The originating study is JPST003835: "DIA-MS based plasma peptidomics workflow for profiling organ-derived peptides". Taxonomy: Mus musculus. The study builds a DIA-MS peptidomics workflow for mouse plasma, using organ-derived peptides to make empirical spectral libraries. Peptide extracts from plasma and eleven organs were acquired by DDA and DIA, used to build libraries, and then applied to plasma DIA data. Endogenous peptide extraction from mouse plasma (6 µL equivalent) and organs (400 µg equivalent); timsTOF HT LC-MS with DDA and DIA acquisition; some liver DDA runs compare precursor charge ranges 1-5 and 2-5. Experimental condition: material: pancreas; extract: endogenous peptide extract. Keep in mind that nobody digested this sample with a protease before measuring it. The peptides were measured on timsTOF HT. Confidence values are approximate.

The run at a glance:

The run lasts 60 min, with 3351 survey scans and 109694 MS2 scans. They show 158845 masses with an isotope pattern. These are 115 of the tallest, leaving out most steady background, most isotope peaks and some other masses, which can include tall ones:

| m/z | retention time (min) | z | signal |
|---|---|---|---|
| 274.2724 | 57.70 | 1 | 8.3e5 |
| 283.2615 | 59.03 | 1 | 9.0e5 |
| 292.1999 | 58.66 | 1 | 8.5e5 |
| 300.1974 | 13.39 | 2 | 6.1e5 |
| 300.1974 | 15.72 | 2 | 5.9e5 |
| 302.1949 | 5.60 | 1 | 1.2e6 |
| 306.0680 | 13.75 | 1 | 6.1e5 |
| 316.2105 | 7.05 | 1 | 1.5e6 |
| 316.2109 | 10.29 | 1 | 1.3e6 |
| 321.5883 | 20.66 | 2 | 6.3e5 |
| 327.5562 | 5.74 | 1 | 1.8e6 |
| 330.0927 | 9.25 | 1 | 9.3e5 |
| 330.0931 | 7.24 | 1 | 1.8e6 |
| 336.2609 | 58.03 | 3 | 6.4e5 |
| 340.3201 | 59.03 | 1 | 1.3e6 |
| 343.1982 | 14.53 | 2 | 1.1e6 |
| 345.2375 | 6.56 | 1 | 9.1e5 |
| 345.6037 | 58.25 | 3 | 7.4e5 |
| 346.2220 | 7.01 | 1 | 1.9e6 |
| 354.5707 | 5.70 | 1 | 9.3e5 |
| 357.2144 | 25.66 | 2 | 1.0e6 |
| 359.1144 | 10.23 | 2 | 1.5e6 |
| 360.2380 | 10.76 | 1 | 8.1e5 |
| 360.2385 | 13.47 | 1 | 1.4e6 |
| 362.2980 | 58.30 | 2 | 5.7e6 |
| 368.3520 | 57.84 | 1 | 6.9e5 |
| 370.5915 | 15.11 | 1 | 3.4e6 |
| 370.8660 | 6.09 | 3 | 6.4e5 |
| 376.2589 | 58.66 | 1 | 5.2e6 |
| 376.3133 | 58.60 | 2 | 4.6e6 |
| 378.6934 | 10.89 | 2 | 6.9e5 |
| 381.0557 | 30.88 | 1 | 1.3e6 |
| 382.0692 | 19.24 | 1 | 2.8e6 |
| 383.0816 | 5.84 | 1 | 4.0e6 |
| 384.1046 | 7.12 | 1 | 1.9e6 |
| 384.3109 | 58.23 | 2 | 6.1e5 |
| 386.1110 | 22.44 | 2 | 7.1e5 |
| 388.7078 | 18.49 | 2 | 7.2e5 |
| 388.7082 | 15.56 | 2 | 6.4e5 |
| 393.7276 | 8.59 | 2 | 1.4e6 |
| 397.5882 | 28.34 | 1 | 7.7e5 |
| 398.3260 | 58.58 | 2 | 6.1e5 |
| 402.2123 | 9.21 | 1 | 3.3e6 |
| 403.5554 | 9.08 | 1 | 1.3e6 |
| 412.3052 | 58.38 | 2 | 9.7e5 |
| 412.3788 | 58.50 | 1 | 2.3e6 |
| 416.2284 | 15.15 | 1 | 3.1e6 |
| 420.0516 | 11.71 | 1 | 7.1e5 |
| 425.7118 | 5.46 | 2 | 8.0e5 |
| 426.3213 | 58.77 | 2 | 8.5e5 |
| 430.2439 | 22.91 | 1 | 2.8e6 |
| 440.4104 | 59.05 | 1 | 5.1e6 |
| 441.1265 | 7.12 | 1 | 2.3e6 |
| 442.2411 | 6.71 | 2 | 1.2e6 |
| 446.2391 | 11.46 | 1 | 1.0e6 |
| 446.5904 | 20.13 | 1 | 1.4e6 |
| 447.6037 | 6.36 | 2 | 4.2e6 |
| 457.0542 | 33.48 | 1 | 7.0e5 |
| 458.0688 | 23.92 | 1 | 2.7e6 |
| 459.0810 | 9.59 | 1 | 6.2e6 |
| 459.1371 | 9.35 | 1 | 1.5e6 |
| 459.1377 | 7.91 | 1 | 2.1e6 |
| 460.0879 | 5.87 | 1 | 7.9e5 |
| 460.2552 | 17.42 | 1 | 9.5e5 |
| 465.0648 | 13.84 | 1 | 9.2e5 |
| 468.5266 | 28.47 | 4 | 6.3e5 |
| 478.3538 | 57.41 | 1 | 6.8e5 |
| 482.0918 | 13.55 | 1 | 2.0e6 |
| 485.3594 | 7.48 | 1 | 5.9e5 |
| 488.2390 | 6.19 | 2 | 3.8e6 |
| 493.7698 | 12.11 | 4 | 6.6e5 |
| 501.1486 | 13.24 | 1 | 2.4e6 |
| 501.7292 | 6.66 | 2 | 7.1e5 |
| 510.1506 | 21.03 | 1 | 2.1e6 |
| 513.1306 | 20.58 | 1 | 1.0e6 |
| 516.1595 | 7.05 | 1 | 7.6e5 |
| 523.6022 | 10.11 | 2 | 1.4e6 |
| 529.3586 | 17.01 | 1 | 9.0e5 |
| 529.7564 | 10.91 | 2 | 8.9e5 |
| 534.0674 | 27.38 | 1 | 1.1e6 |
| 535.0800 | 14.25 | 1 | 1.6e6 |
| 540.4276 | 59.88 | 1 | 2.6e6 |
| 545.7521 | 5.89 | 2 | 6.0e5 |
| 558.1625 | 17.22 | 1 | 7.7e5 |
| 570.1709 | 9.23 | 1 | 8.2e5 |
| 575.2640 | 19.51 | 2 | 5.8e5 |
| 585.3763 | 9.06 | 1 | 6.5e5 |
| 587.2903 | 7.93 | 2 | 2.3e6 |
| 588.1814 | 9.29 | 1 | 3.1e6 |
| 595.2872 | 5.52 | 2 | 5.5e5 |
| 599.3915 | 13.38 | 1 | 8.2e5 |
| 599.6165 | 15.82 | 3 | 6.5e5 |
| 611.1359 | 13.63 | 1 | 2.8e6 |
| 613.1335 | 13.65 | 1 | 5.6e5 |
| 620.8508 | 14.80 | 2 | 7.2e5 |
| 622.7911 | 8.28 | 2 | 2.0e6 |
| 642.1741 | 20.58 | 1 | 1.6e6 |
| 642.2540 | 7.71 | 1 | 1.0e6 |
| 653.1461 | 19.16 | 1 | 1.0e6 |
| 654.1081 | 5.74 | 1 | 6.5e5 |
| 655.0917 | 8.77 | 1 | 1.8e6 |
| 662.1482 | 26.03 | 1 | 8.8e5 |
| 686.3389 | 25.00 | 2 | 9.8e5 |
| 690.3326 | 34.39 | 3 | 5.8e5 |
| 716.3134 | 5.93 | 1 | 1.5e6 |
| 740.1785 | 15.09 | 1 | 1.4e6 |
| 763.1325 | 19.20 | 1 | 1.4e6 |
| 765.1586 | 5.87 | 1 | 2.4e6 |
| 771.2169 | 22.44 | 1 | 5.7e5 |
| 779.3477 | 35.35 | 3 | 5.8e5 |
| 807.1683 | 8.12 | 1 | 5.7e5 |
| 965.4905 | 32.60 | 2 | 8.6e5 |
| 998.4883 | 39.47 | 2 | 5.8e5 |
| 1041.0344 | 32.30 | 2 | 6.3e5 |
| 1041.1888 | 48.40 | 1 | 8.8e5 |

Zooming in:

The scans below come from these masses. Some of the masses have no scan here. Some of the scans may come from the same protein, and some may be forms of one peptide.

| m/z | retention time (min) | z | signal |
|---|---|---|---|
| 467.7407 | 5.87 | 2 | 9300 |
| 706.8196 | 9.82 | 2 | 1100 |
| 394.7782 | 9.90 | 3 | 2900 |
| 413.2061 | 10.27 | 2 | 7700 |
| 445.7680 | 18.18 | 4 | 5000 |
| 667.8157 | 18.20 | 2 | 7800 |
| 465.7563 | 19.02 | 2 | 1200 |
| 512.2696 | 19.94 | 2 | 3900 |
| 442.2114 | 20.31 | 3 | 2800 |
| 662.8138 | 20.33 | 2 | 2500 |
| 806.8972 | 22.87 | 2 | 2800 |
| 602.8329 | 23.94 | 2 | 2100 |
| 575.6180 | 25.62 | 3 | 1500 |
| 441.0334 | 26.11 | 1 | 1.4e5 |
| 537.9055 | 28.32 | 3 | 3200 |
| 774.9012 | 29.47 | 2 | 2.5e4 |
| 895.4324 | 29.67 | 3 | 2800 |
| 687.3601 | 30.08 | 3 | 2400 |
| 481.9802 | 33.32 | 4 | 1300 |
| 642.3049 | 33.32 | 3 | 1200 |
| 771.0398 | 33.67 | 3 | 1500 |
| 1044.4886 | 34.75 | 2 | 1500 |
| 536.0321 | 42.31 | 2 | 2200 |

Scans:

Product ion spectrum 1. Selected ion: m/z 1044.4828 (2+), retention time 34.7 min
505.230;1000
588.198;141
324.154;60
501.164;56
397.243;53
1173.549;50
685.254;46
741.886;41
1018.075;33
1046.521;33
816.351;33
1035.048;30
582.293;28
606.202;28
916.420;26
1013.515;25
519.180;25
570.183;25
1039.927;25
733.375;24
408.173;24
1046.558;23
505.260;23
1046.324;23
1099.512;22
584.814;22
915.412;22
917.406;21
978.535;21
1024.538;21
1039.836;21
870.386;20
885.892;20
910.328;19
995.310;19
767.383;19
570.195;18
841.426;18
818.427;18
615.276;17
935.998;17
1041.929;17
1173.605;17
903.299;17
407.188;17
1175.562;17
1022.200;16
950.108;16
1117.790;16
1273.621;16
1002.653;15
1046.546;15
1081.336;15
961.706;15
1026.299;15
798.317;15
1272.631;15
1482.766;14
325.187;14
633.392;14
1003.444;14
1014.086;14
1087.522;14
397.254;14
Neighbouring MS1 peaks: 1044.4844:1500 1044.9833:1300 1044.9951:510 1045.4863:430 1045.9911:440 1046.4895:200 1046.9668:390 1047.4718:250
Peak annotations: 408.173 -> y3, 505.230 -> y4, 1173.549 -> y10, 1272.631 -> y11, 1482.766 -> y13, 741.886 -> y13^2, 519.180 -> b4, 606.202 -> b5, 816.351 -> b7, 915.412 -> b8, 1099.512 -> b10, 615.276 -> y5-H2O, 733.375 -> y13-NH3^2, 501.164 -> b4-H2O, 588.198 -> b5-H2O, 685.254 -> b6-H2O, 324.154 -> int(PPE), 397.243 -> int(SPLV)
Leading candidate: [Acetyl]-MDETSPLVSPERAQPPEY
Estimated probability: 90%
Protein: Phosphatidylinositol 4-kinase type 2-alpha (Pi4k2a, Q2TBE6)

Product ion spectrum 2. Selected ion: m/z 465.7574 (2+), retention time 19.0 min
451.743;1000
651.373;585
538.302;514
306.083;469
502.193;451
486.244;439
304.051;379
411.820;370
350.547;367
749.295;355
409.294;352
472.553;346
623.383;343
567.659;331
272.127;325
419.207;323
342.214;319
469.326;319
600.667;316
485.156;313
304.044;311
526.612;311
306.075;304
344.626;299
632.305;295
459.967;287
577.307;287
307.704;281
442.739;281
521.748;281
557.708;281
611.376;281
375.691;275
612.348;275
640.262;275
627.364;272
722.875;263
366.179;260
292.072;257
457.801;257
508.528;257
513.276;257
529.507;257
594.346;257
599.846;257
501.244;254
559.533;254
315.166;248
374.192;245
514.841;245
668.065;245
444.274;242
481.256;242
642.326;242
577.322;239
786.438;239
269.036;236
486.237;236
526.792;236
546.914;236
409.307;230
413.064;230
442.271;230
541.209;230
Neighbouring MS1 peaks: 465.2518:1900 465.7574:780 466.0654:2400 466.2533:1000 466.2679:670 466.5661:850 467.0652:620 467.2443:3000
Peak annotations: no ion series assigned
Leading candidate: none found

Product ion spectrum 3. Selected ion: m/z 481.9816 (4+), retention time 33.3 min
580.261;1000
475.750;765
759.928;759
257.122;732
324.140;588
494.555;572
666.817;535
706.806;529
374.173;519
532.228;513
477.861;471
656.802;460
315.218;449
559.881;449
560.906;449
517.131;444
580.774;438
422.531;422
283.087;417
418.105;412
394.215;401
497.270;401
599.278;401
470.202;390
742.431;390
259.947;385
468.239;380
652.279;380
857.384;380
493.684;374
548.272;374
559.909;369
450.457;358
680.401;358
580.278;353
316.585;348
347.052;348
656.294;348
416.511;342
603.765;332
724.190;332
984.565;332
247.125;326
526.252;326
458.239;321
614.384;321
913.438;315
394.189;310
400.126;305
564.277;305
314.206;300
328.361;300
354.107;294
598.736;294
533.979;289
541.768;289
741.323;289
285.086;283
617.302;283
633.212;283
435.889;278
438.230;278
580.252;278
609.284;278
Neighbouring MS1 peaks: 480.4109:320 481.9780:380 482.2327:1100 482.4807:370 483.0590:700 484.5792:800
Peak annotations: 257.122 -> y2, 394.189 -> y3, 580.261 -> y4, 475.750 -> y7^2, 656.294 -> y10^2, 314.206 -> b3, 656.802 -> y10^2 iso1
Leading candidate: IVTNWDDMEKIWHHT
Estimated probability: 90%
Protein: Actin, cytoplasmic 2 (Actg1, P63260) (or a close relative)

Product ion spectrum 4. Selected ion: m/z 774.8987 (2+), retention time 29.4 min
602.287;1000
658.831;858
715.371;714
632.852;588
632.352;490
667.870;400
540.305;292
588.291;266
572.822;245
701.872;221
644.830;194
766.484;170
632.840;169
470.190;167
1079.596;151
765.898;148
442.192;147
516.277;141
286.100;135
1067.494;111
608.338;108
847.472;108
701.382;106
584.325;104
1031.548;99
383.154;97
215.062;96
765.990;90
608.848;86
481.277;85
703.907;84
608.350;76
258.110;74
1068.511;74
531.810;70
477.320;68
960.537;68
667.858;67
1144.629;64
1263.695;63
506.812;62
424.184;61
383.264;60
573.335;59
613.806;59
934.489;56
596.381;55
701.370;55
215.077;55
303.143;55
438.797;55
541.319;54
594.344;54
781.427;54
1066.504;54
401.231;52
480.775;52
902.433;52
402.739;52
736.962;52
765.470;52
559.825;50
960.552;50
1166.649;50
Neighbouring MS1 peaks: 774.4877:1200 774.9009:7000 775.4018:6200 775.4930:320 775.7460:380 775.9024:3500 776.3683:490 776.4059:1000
Peak annotations: 596.381 -> y5, 1079.596 -> y9, 540.305 -> y9^2, 1166.649 -> y10, 1263.695 -> y11, 632.352 -> y11^2, 667.870 -> y12^2, 286.100 -> b3, 383.154 -> b4, 470.190 -> b5, 1066.504 -> b10, 602.287 -> b11^2, 658.831 -> b12^2, 715.371 -> b13^2, 258.110 -> a3, 442.192 -> a5, 765.898 -> parent-H2O^2, 477.320 -> int(LHLI), 632.852 -> y11^2 iso1
Leading candidate: [Acetyl]-GDAPSPEEKLHLIT
Estimated probability: 99%
Protein: Tyrosine--tRNA ligase, cytoplasmic (Yars1, Q91WQ3)

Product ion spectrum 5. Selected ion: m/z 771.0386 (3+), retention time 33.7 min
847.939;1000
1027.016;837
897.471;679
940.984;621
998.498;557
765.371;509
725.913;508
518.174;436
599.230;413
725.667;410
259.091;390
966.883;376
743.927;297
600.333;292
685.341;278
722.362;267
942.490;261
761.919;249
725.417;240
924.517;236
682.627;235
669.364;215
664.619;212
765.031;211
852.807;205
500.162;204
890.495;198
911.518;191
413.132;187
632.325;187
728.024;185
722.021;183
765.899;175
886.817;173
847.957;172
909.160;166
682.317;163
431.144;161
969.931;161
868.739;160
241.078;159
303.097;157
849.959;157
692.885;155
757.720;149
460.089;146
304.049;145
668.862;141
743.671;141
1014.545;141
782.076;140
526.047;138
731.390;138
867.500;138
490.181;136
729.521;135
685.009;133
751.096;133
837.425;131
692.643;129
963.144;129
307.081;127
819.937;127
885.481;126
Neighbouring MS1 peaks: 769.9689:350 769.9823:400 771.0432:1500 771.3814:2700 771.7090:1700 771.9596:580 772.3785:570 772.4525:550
Peak annotations: 632.325 -> y4, 731.390 -> y5, 1014.545 -> y8, 600.333 -> y10^2, 668.862 -> y11^2, 761.919 -> y13^2, 847.939 -> y15^2, 897.471 -> y16^2, 940.984 -> y17^2, 998.498 -> y18^2, 1027.016 -> y19^2, 685.009 -> y19^3, 728.024 -> y20^3, 259.091 -> b2, 431.144 -> b4, 518.174 -> b5, 413.132 -> b4-H2O, 500.162 -> b5-H2O, 599.230 -> b6-H2O, 490.181 -> a5, 765.031 -> parent-H2O^3, 765.371 -> parent-NH3^3, 669.364 -> y11^2 iso1, 685.341 -> y19^3 iso1
Leading candidate: [Acetyl]-SEGDSVGDSVHGKPSVVYRFF
Estimated probability: 99%
Protein: Protein RER1 (Rer1, Q9CQU3)

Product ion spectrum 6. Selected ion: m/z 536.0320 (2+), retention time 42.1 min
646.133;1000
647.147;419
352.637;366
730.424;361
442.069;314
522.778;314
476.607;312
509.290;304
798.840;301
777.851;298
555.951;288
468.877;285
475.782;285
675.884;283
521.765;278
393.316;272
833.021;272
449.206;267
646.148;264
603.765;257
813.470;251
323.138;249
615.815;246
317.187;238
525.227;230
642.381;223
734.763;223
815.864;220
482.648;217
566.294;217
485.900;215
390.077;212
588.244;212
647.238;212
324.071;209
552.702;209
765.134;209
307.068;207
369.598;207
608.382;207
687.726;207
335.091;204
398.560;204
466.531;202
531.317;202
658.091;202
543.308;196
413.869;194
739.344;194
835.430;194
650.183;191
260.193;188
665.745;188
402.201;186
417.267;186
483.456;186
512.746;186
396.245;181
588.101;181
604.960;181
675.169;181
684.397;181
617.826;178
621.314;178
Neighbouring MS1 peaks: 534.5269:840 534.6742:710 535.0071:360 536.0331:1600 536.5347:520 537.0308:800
Peak annotations: no ion series assigned
Leading candidate: no peptide assigned

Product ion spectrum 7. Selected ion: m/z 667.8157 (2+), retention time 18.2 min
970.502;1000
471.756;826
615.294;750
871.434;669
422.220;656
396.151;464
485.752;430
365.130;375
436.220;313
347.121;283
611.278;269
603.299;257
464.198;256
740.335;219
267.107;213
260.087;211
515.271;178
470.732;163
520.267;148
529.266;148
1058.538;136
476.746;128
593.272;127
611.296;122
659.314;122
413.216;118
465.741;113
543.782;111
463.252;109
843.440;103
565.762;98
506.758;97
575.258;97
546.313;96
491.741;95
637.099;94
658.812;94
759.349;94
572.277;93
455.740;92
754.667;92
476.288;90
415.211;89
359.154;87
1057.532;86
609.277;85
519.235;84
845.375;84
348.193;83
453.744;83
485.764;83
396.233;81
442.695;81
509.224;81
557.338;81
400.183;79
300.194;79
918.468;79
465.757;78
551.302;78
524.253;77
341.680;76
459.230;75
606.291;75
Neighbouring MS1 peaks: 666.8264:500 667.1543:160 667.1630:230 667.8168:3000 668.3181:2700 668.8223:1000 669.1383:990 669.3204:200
Peak annotations: 365.130 -> y4, 464.198 -> y5, 603.299 -> y11^2, 267.107 -> b2, 396.151 -> b3, 524.253 -> b4, 611.278 -> b5, 871.434 -> b7, 436.220 -> b7^2, 970.502 -> b8, 485.752 -> b8^2, 1057.532 -> b9, 529.266 -> b9^2, 615.294 -> b11^2, 260.087 -> y3-H2O, 347.121 -> y4-H2O, 593.272 -> b5-H2O, 740.335 -> b6-H2O, 476.746 -> b8-H2O^2, 520.267 -> b9-H2O^2, 606.291 -> b11-H2O^2, 843.440 -> a7, 658.812 -> parent-H2O^2, 300.194 -> int(LVS), 348.193 -> int(SFL), 359.154 -> int(VSGD), 476.288 -> int(KSFL), 659.314 -> parent-H2O^2 iso1
Leading candidate: [Acetyl]-SHEKSFLVSGDS
Estimated probability: 99%
Protein: Protein lifeguard 1 (Grina, Q9ESF4)

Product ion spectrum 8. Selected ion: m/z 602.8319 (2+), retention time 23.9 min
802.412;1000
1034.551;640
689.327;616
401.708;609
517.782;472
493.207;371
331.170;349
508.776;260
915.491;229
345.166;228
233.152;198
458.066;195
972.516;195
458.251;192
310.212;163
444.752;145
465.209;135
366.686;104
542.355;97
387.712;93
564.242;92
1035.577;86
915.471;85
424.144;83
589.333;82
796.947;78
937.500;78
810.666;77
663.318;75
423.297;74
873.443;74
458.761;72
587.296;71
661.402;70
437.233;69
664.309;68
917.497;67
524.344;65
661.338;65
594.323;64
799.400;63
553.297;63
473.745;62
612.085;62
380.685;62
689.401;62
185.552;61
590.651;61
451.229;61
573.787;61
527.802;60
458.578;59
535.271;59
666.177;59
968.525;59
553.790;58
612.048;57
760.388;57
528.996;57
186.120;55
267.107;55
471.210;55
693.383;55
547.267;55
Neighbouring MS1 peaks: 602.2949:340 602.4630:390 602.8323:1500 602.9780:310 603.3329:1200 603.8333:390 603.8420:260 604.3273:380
Peak annotations: 233.152 -> y2, 1034.551 -> y9, 802.412 -> b7, 915.491 -> b8, 972.516 -> b9, 594.323 -> parent-NH3^2
Leading candidate: VAFLQENIGTL
Estimated probability: 75%
Protein: Trehalase (Treh, Q9JLT2), if the peptide is right

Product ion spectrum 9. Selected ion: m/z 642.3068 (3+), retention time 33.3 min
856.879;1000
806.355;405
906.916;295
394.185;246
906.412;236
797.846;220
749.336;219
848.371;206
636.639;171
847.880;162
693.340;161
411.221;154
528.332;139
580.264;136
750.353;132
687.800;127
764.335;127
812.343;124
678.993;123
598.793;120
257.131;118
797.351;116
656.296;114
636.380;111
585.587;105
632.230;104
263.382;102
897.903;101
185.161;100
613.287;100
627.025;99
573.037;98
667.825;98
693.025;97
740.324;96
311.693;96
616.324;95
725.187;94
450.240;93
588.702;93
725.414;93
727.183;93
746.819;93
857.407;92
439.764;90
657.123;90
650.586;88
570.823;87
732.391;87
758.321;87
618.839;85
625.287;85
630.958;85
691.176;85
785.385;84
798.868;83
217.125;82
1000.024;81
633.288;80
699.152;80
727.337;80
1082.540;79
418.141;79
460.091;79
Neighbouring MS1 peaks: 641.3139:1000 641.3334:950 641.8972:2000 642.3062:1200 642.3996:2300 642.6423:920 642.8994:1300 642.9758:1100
The same neutral mass as scan 3, at another charge and at about the same time. The peaks in common include scan 3's y3, y4 and y10^2.
Peak annotations: 394.185 -> y3, 580.264 -> y4, 693.340 -> y5, 411.221 -> y6^2, 656.296 -> y10^2, 749.336 -> y11^2, 806.355 -> y12^2, 856.879 -> y13^2, 906.412 -> y14^2, 740.324 -> y11-H2O^2, 797.351 -> y12-H2O^2, 797.846 -> y12-NH3^2, 847.880 -> y13-H2O^2, 848.371 -> y13-NH3^2, 897.903 -> y14-NH3^2, 636.639 -> parent-NH3^3, 906.916 -> y14^2 iso1
Leading candidate: IVTNWDDMEKIWHHT
Estimated probability: 99%
Protein: Actin, cytoplasmic 2 (Actg1, P63260) (or a close relative)

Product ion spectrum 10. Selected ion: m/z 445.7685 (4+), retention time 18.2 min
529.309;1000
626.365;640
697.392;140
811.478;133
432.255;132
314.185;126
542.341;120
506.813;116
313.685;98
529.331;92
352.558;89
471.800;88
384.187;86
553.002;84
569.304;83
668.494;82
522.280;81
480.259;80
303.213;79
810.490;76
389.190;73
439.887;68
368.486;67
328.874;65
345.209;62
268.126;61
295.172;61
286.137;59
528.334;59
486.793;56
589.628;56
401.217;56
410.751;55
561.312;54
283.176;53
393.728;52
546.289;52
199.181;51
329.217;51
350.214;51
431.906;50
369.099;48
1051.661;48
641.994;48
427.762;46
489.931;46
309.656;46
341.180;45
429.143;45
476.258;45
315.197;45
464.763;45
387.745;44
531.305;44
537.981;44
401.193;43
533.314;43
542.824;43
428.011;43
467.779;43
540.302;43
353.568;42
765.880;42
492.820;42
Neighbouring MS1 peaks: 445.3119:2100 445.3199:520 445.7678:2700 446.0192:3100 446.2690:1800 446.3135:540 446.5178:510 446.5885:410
Peak annotations: 303.213 -> y2, 432.255 -> y3, 529.309 -> y4, 626.365 -> y5, 313.685 -> y5^2, 697.392 -> y6, 810.490 -> y7, 1051.661 -> y9, 537.981 -> y14^3, 428.011 -> y15^4, 542.341 -> b10^2, 286.137 -> int(PST), 480.259 -> int(PPER)
Leading candidate: APSTMKIKIIAPPERK
Estimated probability: 99%
Protein: Actin, cytoplasmic 2 (Actg1, P63260) (or a close relative)

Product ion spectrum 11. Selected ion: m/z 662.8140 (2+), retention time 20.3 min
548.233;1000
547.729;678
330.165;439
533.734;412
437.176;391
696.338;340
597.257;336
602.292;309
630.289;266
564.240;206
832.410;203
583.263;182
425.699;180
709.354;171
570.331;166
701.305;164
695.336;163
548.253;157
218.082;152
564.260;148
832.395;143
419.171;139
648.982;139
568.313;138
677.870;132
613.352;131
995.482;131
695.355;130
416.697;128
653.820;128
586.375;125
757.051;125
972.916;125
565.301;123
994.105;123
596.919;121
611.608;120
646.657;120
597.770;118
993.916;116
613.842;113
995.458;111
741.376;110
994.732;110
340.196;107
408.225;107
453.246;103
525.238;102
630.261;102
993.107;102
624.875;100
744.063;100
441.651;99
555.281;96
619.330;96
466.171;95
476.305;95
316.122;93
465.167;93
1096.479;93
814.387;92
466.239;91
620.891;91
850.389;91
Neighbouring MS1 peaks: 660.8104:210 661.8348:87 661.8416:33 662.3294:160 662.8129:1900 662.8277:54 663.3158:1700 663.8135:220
Peak annotations: 695.336 -> y6, 832.395 -> y7, 416.697 -> y7^2, 995.458 -> y8, 330.165 -> b3, 630.289 -> b5, 547.729 -> b9^2, 597.257 -> b10^2, 814.387 -> y7-H2O, 602.292 -> a5, 564.240 -> int(PDDHV)
Leading candidate: SELYHPDDHVL
Estimated probability: 99%
Protein: Translation initiation factor eIF2B subunit beta (Eif2b2, Q99LD9)

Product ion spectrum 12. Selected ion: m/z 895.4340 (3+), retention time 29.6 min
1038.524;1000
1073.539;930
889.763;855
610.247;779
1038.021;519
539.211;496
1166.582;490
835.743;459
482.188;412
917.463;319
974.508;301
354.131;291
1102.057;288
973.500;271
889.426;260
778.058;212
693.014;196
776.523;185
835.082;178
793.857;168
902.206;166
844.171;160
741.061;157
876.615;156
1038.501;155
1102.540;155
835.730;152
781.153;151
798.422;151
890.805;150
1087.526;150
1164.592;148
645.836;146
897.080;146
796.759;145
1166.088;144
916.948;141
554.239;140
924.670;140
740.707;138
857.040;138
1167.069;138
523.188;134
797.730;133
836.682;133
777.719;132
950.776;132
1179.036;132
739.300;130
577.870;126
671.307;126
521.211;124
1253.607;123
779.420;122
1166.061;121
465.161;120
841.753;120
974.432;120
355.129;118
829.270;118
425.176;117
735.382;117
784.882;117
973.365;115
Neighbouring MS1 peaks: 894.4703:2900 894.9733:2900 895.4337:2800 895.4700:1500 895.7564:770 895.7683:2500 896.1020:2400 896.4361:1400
Peak annotations: 354.131 -> y3, 482.188 -> y4, 539.211 -> y5, 610.247 -> y6, 739.300 -> y7, 554.239 -> b4, 645.836 -> b10^2, 916.948 -> b15^2, 973.500 -> b16^2, 1038.021 -> b17^2, 1073.539 -> b18^2, 1102.057 -> b19^2, 1166.088 -> b20^2, 465.161 -> y4-NH3, 889.426 -> parent-H2O^3, 889.763 -> parent-NH3^3, 1038.524 -> b17^2 iso1
Leading candidate: [Acetyl]-MDHKPLLQERPPAYNLEAGQGDY
Estimated probability: 80%
Could also be: MDHK[Acetyl]PLLQERPPAYNLEAGQGDY [5%]
The site of the modification is ambiguous.
Protein: Membrane protein BRI3 (Bri3, P28662)

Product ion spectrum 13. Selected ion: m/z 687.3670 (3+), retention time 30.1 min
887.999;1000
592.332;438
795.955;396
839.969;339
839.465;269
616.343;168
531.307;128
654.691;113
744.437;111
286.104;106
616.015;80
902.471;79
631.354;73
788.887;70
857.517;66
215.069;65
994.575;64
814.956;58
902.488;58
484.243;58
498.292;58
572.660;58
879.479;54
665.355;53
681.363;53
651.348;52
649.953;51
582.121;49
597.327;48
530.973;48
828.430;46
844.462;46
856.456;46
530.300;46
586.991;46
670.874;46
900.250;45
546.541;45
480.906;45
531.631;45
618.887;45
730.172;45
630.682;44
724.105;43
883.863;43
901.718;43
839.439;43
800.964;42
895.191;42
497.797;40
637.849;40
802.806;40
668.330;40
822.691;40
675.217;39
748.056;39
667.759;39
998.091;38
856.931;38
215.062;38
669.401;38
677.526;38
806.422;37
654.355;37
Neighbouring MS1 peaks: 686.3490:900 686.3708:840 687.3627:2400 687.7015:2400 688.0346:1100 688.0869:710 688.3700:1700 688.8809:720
Against scan 4, this peptide measures about 511.30 Da heavier. Recurring here: scan 4's b3. Moved by the same mass, divided by the ion's charge: that scan's y9^2 to 795.955 (y13^2 here), y11^2 to 887.999 (y15^2 here).
Peak annotations: 530.300 -> y4, 631.354 -> y5, 744.437 -> y6, 857.517 -> y7, 994.575 -> y8, 497.797 -> y8^2, 795.955 -> y13^2, 839.465 -> y14^2, 887.999 -> y15^2, 592.332 -> y15^3, 616.015 -> y16^3, 654.355 -> y17^3, 215.069 -> b2, 286.104 -> b3, 879.479 -> y15-NH3^2, 681.363 -> parent-H2O^3, 484.243 -> int(PEEK), 597.327 -> int(PEEKL), 668.330 -> int(PSPEEK), 839.969 -> y14^2 iso1
Leading candidate: [Acetyl]-GDAPSPEEKLHLITRNLQ
Estimated probability: 99%
Protein: Tyrosine--tRNA ligase, cytoplasmic (Yars1, Q91WQ3)

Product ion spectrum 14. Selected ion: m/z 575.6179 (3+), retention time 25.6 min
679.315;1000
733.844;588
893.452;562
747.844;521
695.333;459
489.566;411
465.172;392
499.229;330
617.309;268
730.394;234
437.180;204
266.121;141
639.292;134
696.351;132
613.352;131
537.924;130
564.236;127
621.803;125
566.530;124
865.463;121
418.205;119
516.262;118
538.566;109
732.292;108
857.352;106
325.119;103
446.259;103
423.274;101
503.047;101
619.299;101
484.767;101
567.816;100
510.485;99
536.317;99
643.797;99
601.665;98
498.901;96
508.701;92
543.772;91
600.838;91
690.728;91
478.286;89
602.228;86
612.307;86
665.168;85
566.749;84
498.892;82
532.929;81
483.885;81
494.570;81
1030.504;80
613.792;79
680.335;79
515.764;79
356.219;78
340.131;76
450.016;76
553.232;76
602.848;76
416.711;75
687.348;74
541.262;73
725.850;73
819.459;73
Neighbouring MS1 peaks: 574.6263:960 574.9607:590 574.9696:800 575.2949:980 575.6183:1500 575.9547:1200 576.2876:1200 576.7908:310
Compared with scan 11, the neutral mass is about 400.22 Da heavier. The peaks in common include scan 11's y6. Shifted by that mass, divided by the ion's charge: that scan's b3 to 730.394 (b6 here), b5 to 1030.504 (b8 here), b9^2 to 747.844 (b12^2 here).
Peak annotations: 695.333 -> y6, 619.299 -> y10^2, 617.309 -> b5, 730.394 -> b6, 893.452 -> b7, 1030.504 -> b8, 515.764 -> b8^2, 621.803 -> b10^2, 679.315 -> b11^2, 747.844 -> b12^2, 865.463 -> a7, 465.172 -> int(HPDD)
Leading candidate: RLMSELYHPDDHVL
Estimated probability: 99%
Protein: Translation initiation factor eIF2B subunit beta (Eif2b2, Q99LD9)

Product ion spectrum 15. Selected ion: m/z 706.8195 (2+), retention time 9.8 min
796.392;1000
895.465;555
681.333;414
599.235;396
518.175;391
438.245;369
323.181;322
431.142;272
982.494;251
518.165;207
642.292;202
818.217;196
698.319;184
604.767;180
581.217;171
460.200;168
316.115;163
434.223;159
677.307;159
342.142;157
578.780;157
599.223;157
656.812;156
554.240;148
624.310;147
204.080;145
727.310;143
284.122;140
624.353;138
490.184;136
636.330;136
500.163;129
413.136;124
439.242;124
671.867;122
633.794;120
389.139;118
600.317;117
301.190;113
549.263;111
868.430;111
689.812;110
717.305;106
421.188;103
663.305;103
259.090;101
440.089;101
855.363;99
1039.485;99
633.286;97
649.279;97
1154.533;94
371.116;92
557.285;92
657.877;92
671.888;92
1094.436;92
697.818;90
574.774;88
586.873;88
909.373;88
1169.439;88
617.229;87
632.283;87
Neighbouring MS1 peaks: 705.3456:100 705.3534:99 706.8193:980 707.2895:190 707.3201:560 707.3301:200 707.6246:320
Compared with scan 5, the neutral mass is about 898.47 Da lighter. Shared peaks include that scan's b2, b4 and b5. Moved by the same mass, divided by the ion's charge: scan 5's y18^2 to 549.263 (y11^2 here).
Peak annotations: 301.190 -> y3, 438.245 -> y4, 624.353 -> y6, 796.392 -> y8, 895.465 -> y9, 982.494 -> y10, 549.263 -> y11^2, 1154.533 -> y12, 642.292 -> y13^2, 259.090 -> b2, 316.115 -> b3, 431.142 -> b4, 518.175 -> b5, 617.229 -> b6, 649.279 -> b13^2, 633.286 -> y13-H2O^2, 633.794 -> y13-NH3^2, 413.136 -> b4-H2O, 500.163 -> b5-H2O, 599.235 -> b6-H2O, 1094.436 -> b11-H2O, 697.818 -> parent-H2O^2, 323.181 -> int(HGK)
Leading candidate: [Acetyl]-SEGDSVGDSVHGKP
Estimated probability: 99%
Protein: Protein RER1 (Rer1, Q9CQU3)

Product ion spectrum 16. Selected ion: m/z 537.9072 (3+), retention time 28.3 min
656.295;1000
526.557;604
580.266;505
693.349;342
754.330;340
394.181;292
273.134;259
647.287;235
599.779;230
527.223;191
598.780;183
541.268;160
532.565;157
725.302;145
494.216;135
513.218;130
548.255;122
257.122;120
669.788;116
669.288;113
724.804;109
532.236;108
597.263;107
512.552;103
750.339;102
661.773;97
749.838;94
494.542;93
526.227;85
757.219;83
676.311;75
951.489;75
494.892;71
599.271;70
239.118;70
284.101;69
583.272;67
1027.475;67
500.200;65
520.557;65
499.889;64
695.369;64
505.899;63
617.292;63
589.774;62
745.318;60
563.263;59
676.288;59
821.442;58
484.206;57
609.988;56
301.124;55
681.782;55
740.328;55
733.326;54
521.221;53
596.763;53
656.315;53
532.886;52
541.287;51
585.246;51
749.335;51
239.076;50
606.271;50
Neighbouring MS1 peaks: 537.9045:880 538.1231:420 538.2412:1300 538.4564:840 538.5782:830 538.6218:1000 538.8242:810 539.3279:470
Relative to scan 3, the neutral mass is about 313.20 Da lighter. Recurring here: that scan's y2, y3, y4 and y10^2.
Peak annotations: 257.122 -> y2, 394.181 -> y3, 580.266 -> y4, 693.349 -> y5, 821.442 -> y6, 541.268 -> y8^2, 598.780 -> y9^2, 656.295 -> y10^2, 749.335 -> y11^2, 499.889 -> y11^3, 239.118 -> y2-H2O, 589.774 -> y9-H2O^2, 647.287 -> y10-H2O^2, 740.328 -> y11-H2O^2, 284.101 -> b2-NH3, 669.288 -> b10-H2O^2, 669.788 -> b10-NH3^2, 273.134 -> a2, 532.236 -> parent-NH3^3
Leading candidate: NWDDMEKIWHHT
Estimated probability: 99%
Protein: Actin, cytoplasmic 2 (Actg1, P63260) (or a close relative)

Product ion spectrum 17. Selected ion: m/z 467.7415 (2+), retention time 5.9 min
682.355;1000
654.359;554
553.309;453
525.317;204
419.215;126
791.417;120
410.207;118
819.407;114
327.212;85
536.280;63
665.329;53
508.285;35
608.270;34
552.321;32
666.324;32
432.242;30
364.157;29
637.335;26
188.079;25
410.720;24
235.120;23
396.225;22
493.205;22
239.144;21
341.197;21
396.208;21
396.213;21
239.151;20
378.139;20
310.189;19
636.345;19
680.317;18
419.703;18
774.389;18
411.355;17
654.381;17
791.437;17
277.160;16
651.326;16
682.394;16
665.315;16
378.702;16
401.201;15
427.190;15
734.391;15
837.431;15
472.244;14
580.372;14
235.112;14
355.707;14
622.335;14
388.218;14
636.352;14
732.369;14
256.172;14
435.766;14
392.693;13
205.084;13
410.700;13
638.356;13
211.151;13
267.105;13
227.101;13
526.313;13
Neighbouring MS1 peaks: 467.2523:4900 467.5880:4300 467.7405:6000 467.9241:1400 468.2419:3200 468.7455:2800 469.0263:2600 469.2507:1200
Peak annotations: 608.270 -> y5, 256.172 -> b2, 327.212 -> b3, 553.309 -> b5, 277.160 -> b5^2, 682.355 -> b6, 819.407 -> b7, 410.207 -> b7^2, 235.120 -> y2-H2O, 364.157 -> y3-H2O, 493.205 -> y4-H2O, 239.151 -> b2-NH3, 310.189 -> b3-NH3, 536.280 -> b5-NH3, 665.329 -> b6-NH3, 401.201 -> b7-H2O^2, 525.317 -> a5, 654.359 -> a6, 791.417 -> a7, 227.101 -> int(PE)
Leading candidate: RVAPEEHP
Estimated probability: 98%
Protein: Actin, cytoplasmic 2 (Actg1, P63260) (or a close relative)

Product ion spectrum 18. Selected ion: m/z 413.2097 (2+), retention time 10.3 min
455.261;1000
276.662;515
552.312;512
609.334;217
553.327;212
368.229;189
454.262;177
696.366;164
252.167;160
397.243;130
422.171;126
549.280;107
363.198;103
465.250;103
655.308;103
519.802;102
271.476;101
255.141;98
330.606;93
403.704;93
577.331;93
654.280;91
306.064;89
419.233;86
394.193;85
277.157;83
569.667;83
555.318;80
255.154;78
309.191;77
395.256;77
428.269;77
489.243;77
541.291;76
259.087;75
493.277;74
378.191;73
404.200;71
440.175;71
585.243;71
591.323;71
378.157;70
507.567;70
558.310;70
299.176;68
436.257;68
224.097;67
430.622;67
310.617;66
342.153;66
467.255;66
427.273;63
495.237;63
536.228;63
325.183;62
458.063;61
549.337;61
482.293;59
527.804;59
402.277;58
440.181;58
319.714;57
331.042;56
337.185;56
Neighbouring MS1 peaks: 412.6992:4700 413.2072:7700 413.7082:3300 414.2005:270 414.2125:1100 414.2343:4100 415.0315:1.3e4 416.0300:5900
Peak annotations: 368.229 -> y3, 455.261 -> y4, 552.312 -> y5, 276.662 -> y5^2, 609.334 -> y6, 696.366 -> y7, 591.323 -> y6-H2O, 440.175 -> b5-H2O, 404.200 -> parent-H2O^2, 397.243 -> int(PSIV)
Leading candidate: ESGPSIVH
Estimated probability: 98%
Protein: Actin, cytoplasmic 2 (Actg1, P63260) (or a close relative)

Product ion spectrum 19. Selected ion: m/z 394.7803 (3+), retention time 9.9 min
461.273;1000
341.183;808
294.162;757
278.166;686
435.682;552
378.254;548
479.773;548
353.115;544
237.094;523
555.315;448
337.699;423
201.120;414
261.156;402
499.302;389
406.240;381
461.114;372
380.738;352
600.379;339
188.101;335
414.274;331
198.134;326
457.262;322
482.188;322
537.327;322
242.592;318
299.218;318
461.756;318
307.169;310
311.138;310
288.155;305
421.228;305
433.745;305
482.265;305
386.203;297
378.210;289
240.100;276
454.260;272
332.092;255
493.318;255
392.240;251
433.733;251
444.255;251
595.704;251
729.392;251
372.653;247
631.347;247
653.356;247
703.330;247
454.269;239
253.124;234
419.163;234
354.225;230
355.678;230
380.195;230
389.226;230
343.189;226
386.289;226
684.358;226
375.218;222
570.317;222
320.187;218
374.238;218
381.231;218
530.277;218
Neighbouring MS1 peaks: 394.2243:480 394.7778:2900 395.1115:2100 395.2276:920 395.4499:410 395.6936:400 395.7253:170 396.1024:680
Peak annotations: no ion series assigned
Leading candidate: no confident match

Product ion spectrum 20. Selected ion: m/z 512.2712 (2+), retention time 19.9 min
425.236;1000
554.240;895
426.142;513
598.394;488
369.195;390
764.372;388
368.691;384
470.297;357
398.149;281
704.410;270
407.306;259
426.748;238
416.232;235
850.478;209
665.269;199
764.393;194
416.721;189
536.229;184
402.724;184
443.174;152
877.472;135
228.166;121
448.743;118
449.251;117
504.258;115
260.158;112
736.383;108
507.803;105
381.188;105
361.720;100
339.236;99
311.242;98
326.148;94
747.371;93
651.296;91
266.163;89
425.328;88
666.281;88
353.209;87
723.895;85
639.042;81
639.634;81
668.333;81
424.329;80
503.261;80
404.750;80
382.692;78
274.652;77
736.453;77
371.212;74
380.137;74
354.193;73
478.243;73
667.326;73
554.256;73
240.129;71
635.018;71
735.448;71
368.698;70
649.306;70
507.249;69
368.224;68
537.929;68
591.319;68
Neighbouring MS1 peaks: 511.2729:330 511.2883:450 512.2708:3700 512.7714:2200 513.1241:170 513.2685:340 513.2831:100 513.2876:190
Peak annotations: 260.158 -> y2, 470.297 -> y4, 598.394 -> y5, 735.448 -> y6, 368.224 -> y6^2, 850.478 -> y7, 426.142 -> b3, 554.240 -> b4, 651.296 -> b5, 326.148 -> b5^2, 764.372 -> b6, 382.692 -> b6^2, 877.472 -> b7, 536.229 -> b4-H2O, 398.149 -> a3, 736.383 -> a6, 503.261 -> parent-H2O^2, 381.188 -> int(DHK), 478.243 -> int(DHKP)
Leading candidate: [Acetyl]-MDHKPLLQ
Estimated probability: 99%
Protein: Membrane protein BRI3 (Bri3, P28662)

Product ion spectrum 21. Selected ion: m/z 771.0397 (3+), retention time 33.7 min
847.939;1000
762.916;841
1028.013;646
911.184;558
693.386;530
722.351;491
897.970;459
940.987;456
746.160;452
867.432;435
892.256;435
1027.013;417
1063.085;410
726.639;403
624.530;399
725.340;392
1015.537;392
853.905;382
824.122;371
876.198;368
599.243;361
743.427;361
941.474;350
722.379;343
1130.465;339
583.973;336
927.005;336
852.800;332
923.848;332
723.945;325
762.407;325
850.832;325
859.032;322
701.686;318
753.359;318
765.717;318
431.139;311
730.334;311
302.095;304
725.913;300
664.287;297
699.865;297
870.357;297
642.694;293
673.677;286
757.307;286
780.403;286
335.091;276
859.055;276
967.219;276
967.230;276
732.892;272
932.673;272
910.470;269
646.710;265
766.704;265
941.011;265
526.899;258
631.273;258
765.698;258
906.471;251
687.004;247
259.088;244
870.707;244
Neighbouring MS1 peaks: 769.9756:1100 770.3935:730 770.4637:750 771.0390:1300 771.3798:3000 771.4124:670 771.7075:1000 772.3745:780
Same precursor as scan 5 and at about the same time. Shared peaks include scan 5's b2, b4, y15^2, y17^2 and y19^2.
Peak annotations: 847.939 -> y15^2, 940.987 -> y17^2, 1027.013 -> y19^2, 259.088 -> b2, 431.139 -> b4
Leading candidate: [Acetyl]-SEGDSVGDSVHGKPSVVYRFF
Estimated probability: 60%
Protein: Protein RER1 (Rer1, Q9CQU3), if the peptide is right

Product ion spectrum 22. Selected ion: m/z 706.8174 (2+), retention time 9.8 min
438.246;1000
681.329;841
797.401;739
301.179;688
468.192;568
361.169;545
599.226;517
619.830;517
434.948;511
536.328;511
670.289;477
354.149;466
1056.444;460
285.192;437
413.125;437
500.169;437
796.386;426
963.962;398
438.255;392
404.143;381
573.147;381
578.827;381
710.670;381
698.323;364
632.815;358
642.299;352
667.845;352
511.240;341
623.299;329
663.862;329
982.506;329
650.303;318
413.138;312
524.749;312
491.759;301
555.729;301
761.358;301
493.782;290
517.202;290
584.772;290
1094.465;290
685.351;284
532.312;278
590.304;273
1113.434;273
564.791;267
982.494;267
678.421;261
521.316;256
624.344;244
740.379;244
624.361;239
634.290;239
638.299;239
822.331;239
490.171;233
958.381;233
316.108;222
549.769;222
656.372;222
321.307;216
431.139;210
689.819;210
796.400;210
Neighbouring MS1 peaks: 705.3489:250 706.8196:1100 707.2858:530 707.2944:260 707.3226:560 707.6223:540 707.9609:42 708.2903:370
The same precursor as scan 15 and at about the same time. Shared peaks include scan 15's b3, b4, y4, y6, y8, y10 and y13^2.
Peak annotations: 438.246 -> y4, 624.344 -> y6, 796.400 -> y8, 982.494 -> y10, 491.759 -> y10^2, 642.299 -> y13^2, 316.108 -> b3, 431.139 -> b4, 413.125 -> b4-H2O, 500.169 -> b5-H2O, 599.226 -> b6-H2O
Leading candidate: [Acetyl]-SEGDSVGDSVHGKP
Estimated probability: 90%
Protein: Protein RER1 (Rer1, Q9CQU3)

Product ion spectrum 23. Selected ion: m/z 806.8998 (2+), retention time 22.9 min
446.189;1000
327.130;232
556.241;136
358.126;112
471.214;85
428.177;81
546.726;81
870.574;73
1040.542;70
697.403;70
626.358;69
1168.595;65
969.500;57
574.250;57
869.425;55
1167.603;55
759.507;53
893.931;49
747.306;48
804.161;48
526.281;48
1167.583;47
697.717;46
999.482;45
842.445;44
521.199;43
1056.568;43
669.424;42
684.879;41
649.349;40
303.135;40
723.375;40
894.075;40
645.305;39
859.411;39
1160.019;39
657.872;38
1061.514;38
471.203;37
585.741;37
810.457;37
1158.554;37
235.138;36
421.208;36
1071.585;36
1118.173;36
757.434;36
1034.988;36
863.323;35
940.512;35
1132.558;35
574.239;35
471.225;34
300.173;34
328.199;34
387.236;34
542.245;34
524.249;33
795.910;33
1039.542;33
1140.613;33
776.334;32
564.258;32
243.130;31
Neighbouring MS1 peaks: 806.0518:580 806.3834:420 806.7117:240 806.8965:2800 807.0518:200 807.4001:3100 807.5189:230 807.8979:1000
Peak annotations: 446.189 -> y5, 574.250 -> y6, 358.126 -> b3, 471.203 -> b4, 542.245 -> b5, 869.425 -> b8, 1039.542 -> b10, 1167.603 -> b11, 428.177 -> y5-H2O, 556.241 -> y6-H2O, 723.375 -> b7-H2O, 327.130 -> int(PGGD), 328.199 -> int(KAQ)
Leading candidate: [Acetyl]-ADEIAKAQVAQPGGDT
Estimated probability: 90%
Protein: Adenosine 5'-monophosphoramidase HINT1 (Hint1, P70349)

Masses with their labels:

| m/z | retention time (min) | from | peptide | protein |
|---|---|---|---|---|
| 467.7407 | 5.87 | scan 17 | RVAPEEHP | Actg1 (or a close relative) |
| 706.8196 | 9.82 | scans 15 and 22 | [Acetyl]-SEGDSVGDSVHGKP | Rer1 |
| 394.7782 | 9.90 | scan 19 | unassigned | - |
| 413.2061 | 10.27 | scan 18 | ESGPSIVH | Actg1 (or a close relative) |
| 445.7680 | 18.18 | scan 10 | APSTMKIKIIAPPERK | Actg1 (or a close relative) |
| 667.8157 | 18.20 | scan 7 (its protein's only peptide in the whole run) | [Acetyl]-SHEKSFLVSGDS | Grina (rests on one peptide) |
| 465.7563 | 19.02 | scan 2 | unassigned | - |
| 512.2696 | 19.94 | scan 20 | [Acetyl]-MDHKPLLQ | Bri3 |
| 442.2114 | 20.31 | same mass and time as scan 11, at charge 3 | SELYHPDDHVL | Eif2b2 |
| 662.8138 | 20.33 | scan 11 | SELYHPDDHVL | Eif2b2 |
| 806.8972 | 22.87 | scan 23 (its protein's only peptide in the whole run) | [Acetyl]-ADEIAKAQVAQPGGDT | Hint1 (rests on one peptide) |
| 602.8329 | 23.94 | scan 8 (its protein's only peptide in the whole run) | VAFLQENIGTL (uncertain) | Treh, if the peptide is right (rests on one peptide) |
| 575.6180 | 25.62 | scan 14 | RLMSELYHPDDHVL | Eif2b2 |
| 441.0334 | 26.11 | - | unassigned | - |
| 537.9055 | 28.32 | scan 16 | NWDDMEKIWHHT | Actg1 (or a close relative) |
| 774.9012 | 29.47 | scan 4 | [Acetyl]-GDAPSPEEKLHLIT | Yars1 |
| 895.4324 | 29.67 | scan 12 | [Acetyl]-MDHKPLLQERPPAYNLEAGQGDY (site uncertain) | Bri3 |
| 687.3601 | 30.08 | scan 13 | [Acetyl]-GDAPSPEEKLHLITRNLQ | Yars1 |
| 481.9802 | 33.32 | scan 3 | IVTNWDDMEKIWHHT | Actg1 (or a close relative) |
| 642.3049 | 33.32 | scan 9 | IVTNWDDMEKIWHHT | Actg1 (or a close relative) |
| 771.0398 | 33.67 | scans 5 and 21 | [Acetyl]-SEGDSVGDSVHGKPSVVYRFF | Rer1 |
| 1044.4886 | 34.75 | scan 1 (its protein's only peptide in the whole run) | [Acetyl]-MDETSPLVSPERAQPPEY | Pi4k2a (rests on one peptide) |
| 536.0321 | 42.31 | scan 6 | unassigned | - |

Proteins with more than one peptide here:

- Scans 3, 9, 10, 16, 17 and 18: 5 peptides of Actin, cytoplasmic 2 (Actg1, P63260). These scans cover residues 75-89, 95-102, 321-336 and 364-371 of its 375 residues. Each could also come from a close relative.
- Scans 4 and 13: 2 peptides of Tyrosine--tRNA ligase, cytoplasmic (Yars1, Q91WQ3). These scans cover residues 2-19 of its 528 residues.
- Scans 5, 15 and 22: 2 peptides of Protein RER1 (Rer1, Q9CQU3). These scans cover residues 2-22 of its 196 residues. Scan 21 may belong here too.
- Scans 11 and 14: 2 peptides of Translation initiation factor eIF2B subunit beta (Eif2b2, Q99LD9). These scans cover residues 338-351 of its 351 residues.
- Scans 12 and 20: 2 peptides of Membrane protein BRI3 (Bri3, P28662). These scans cover residues 1-23 of its 125 residues.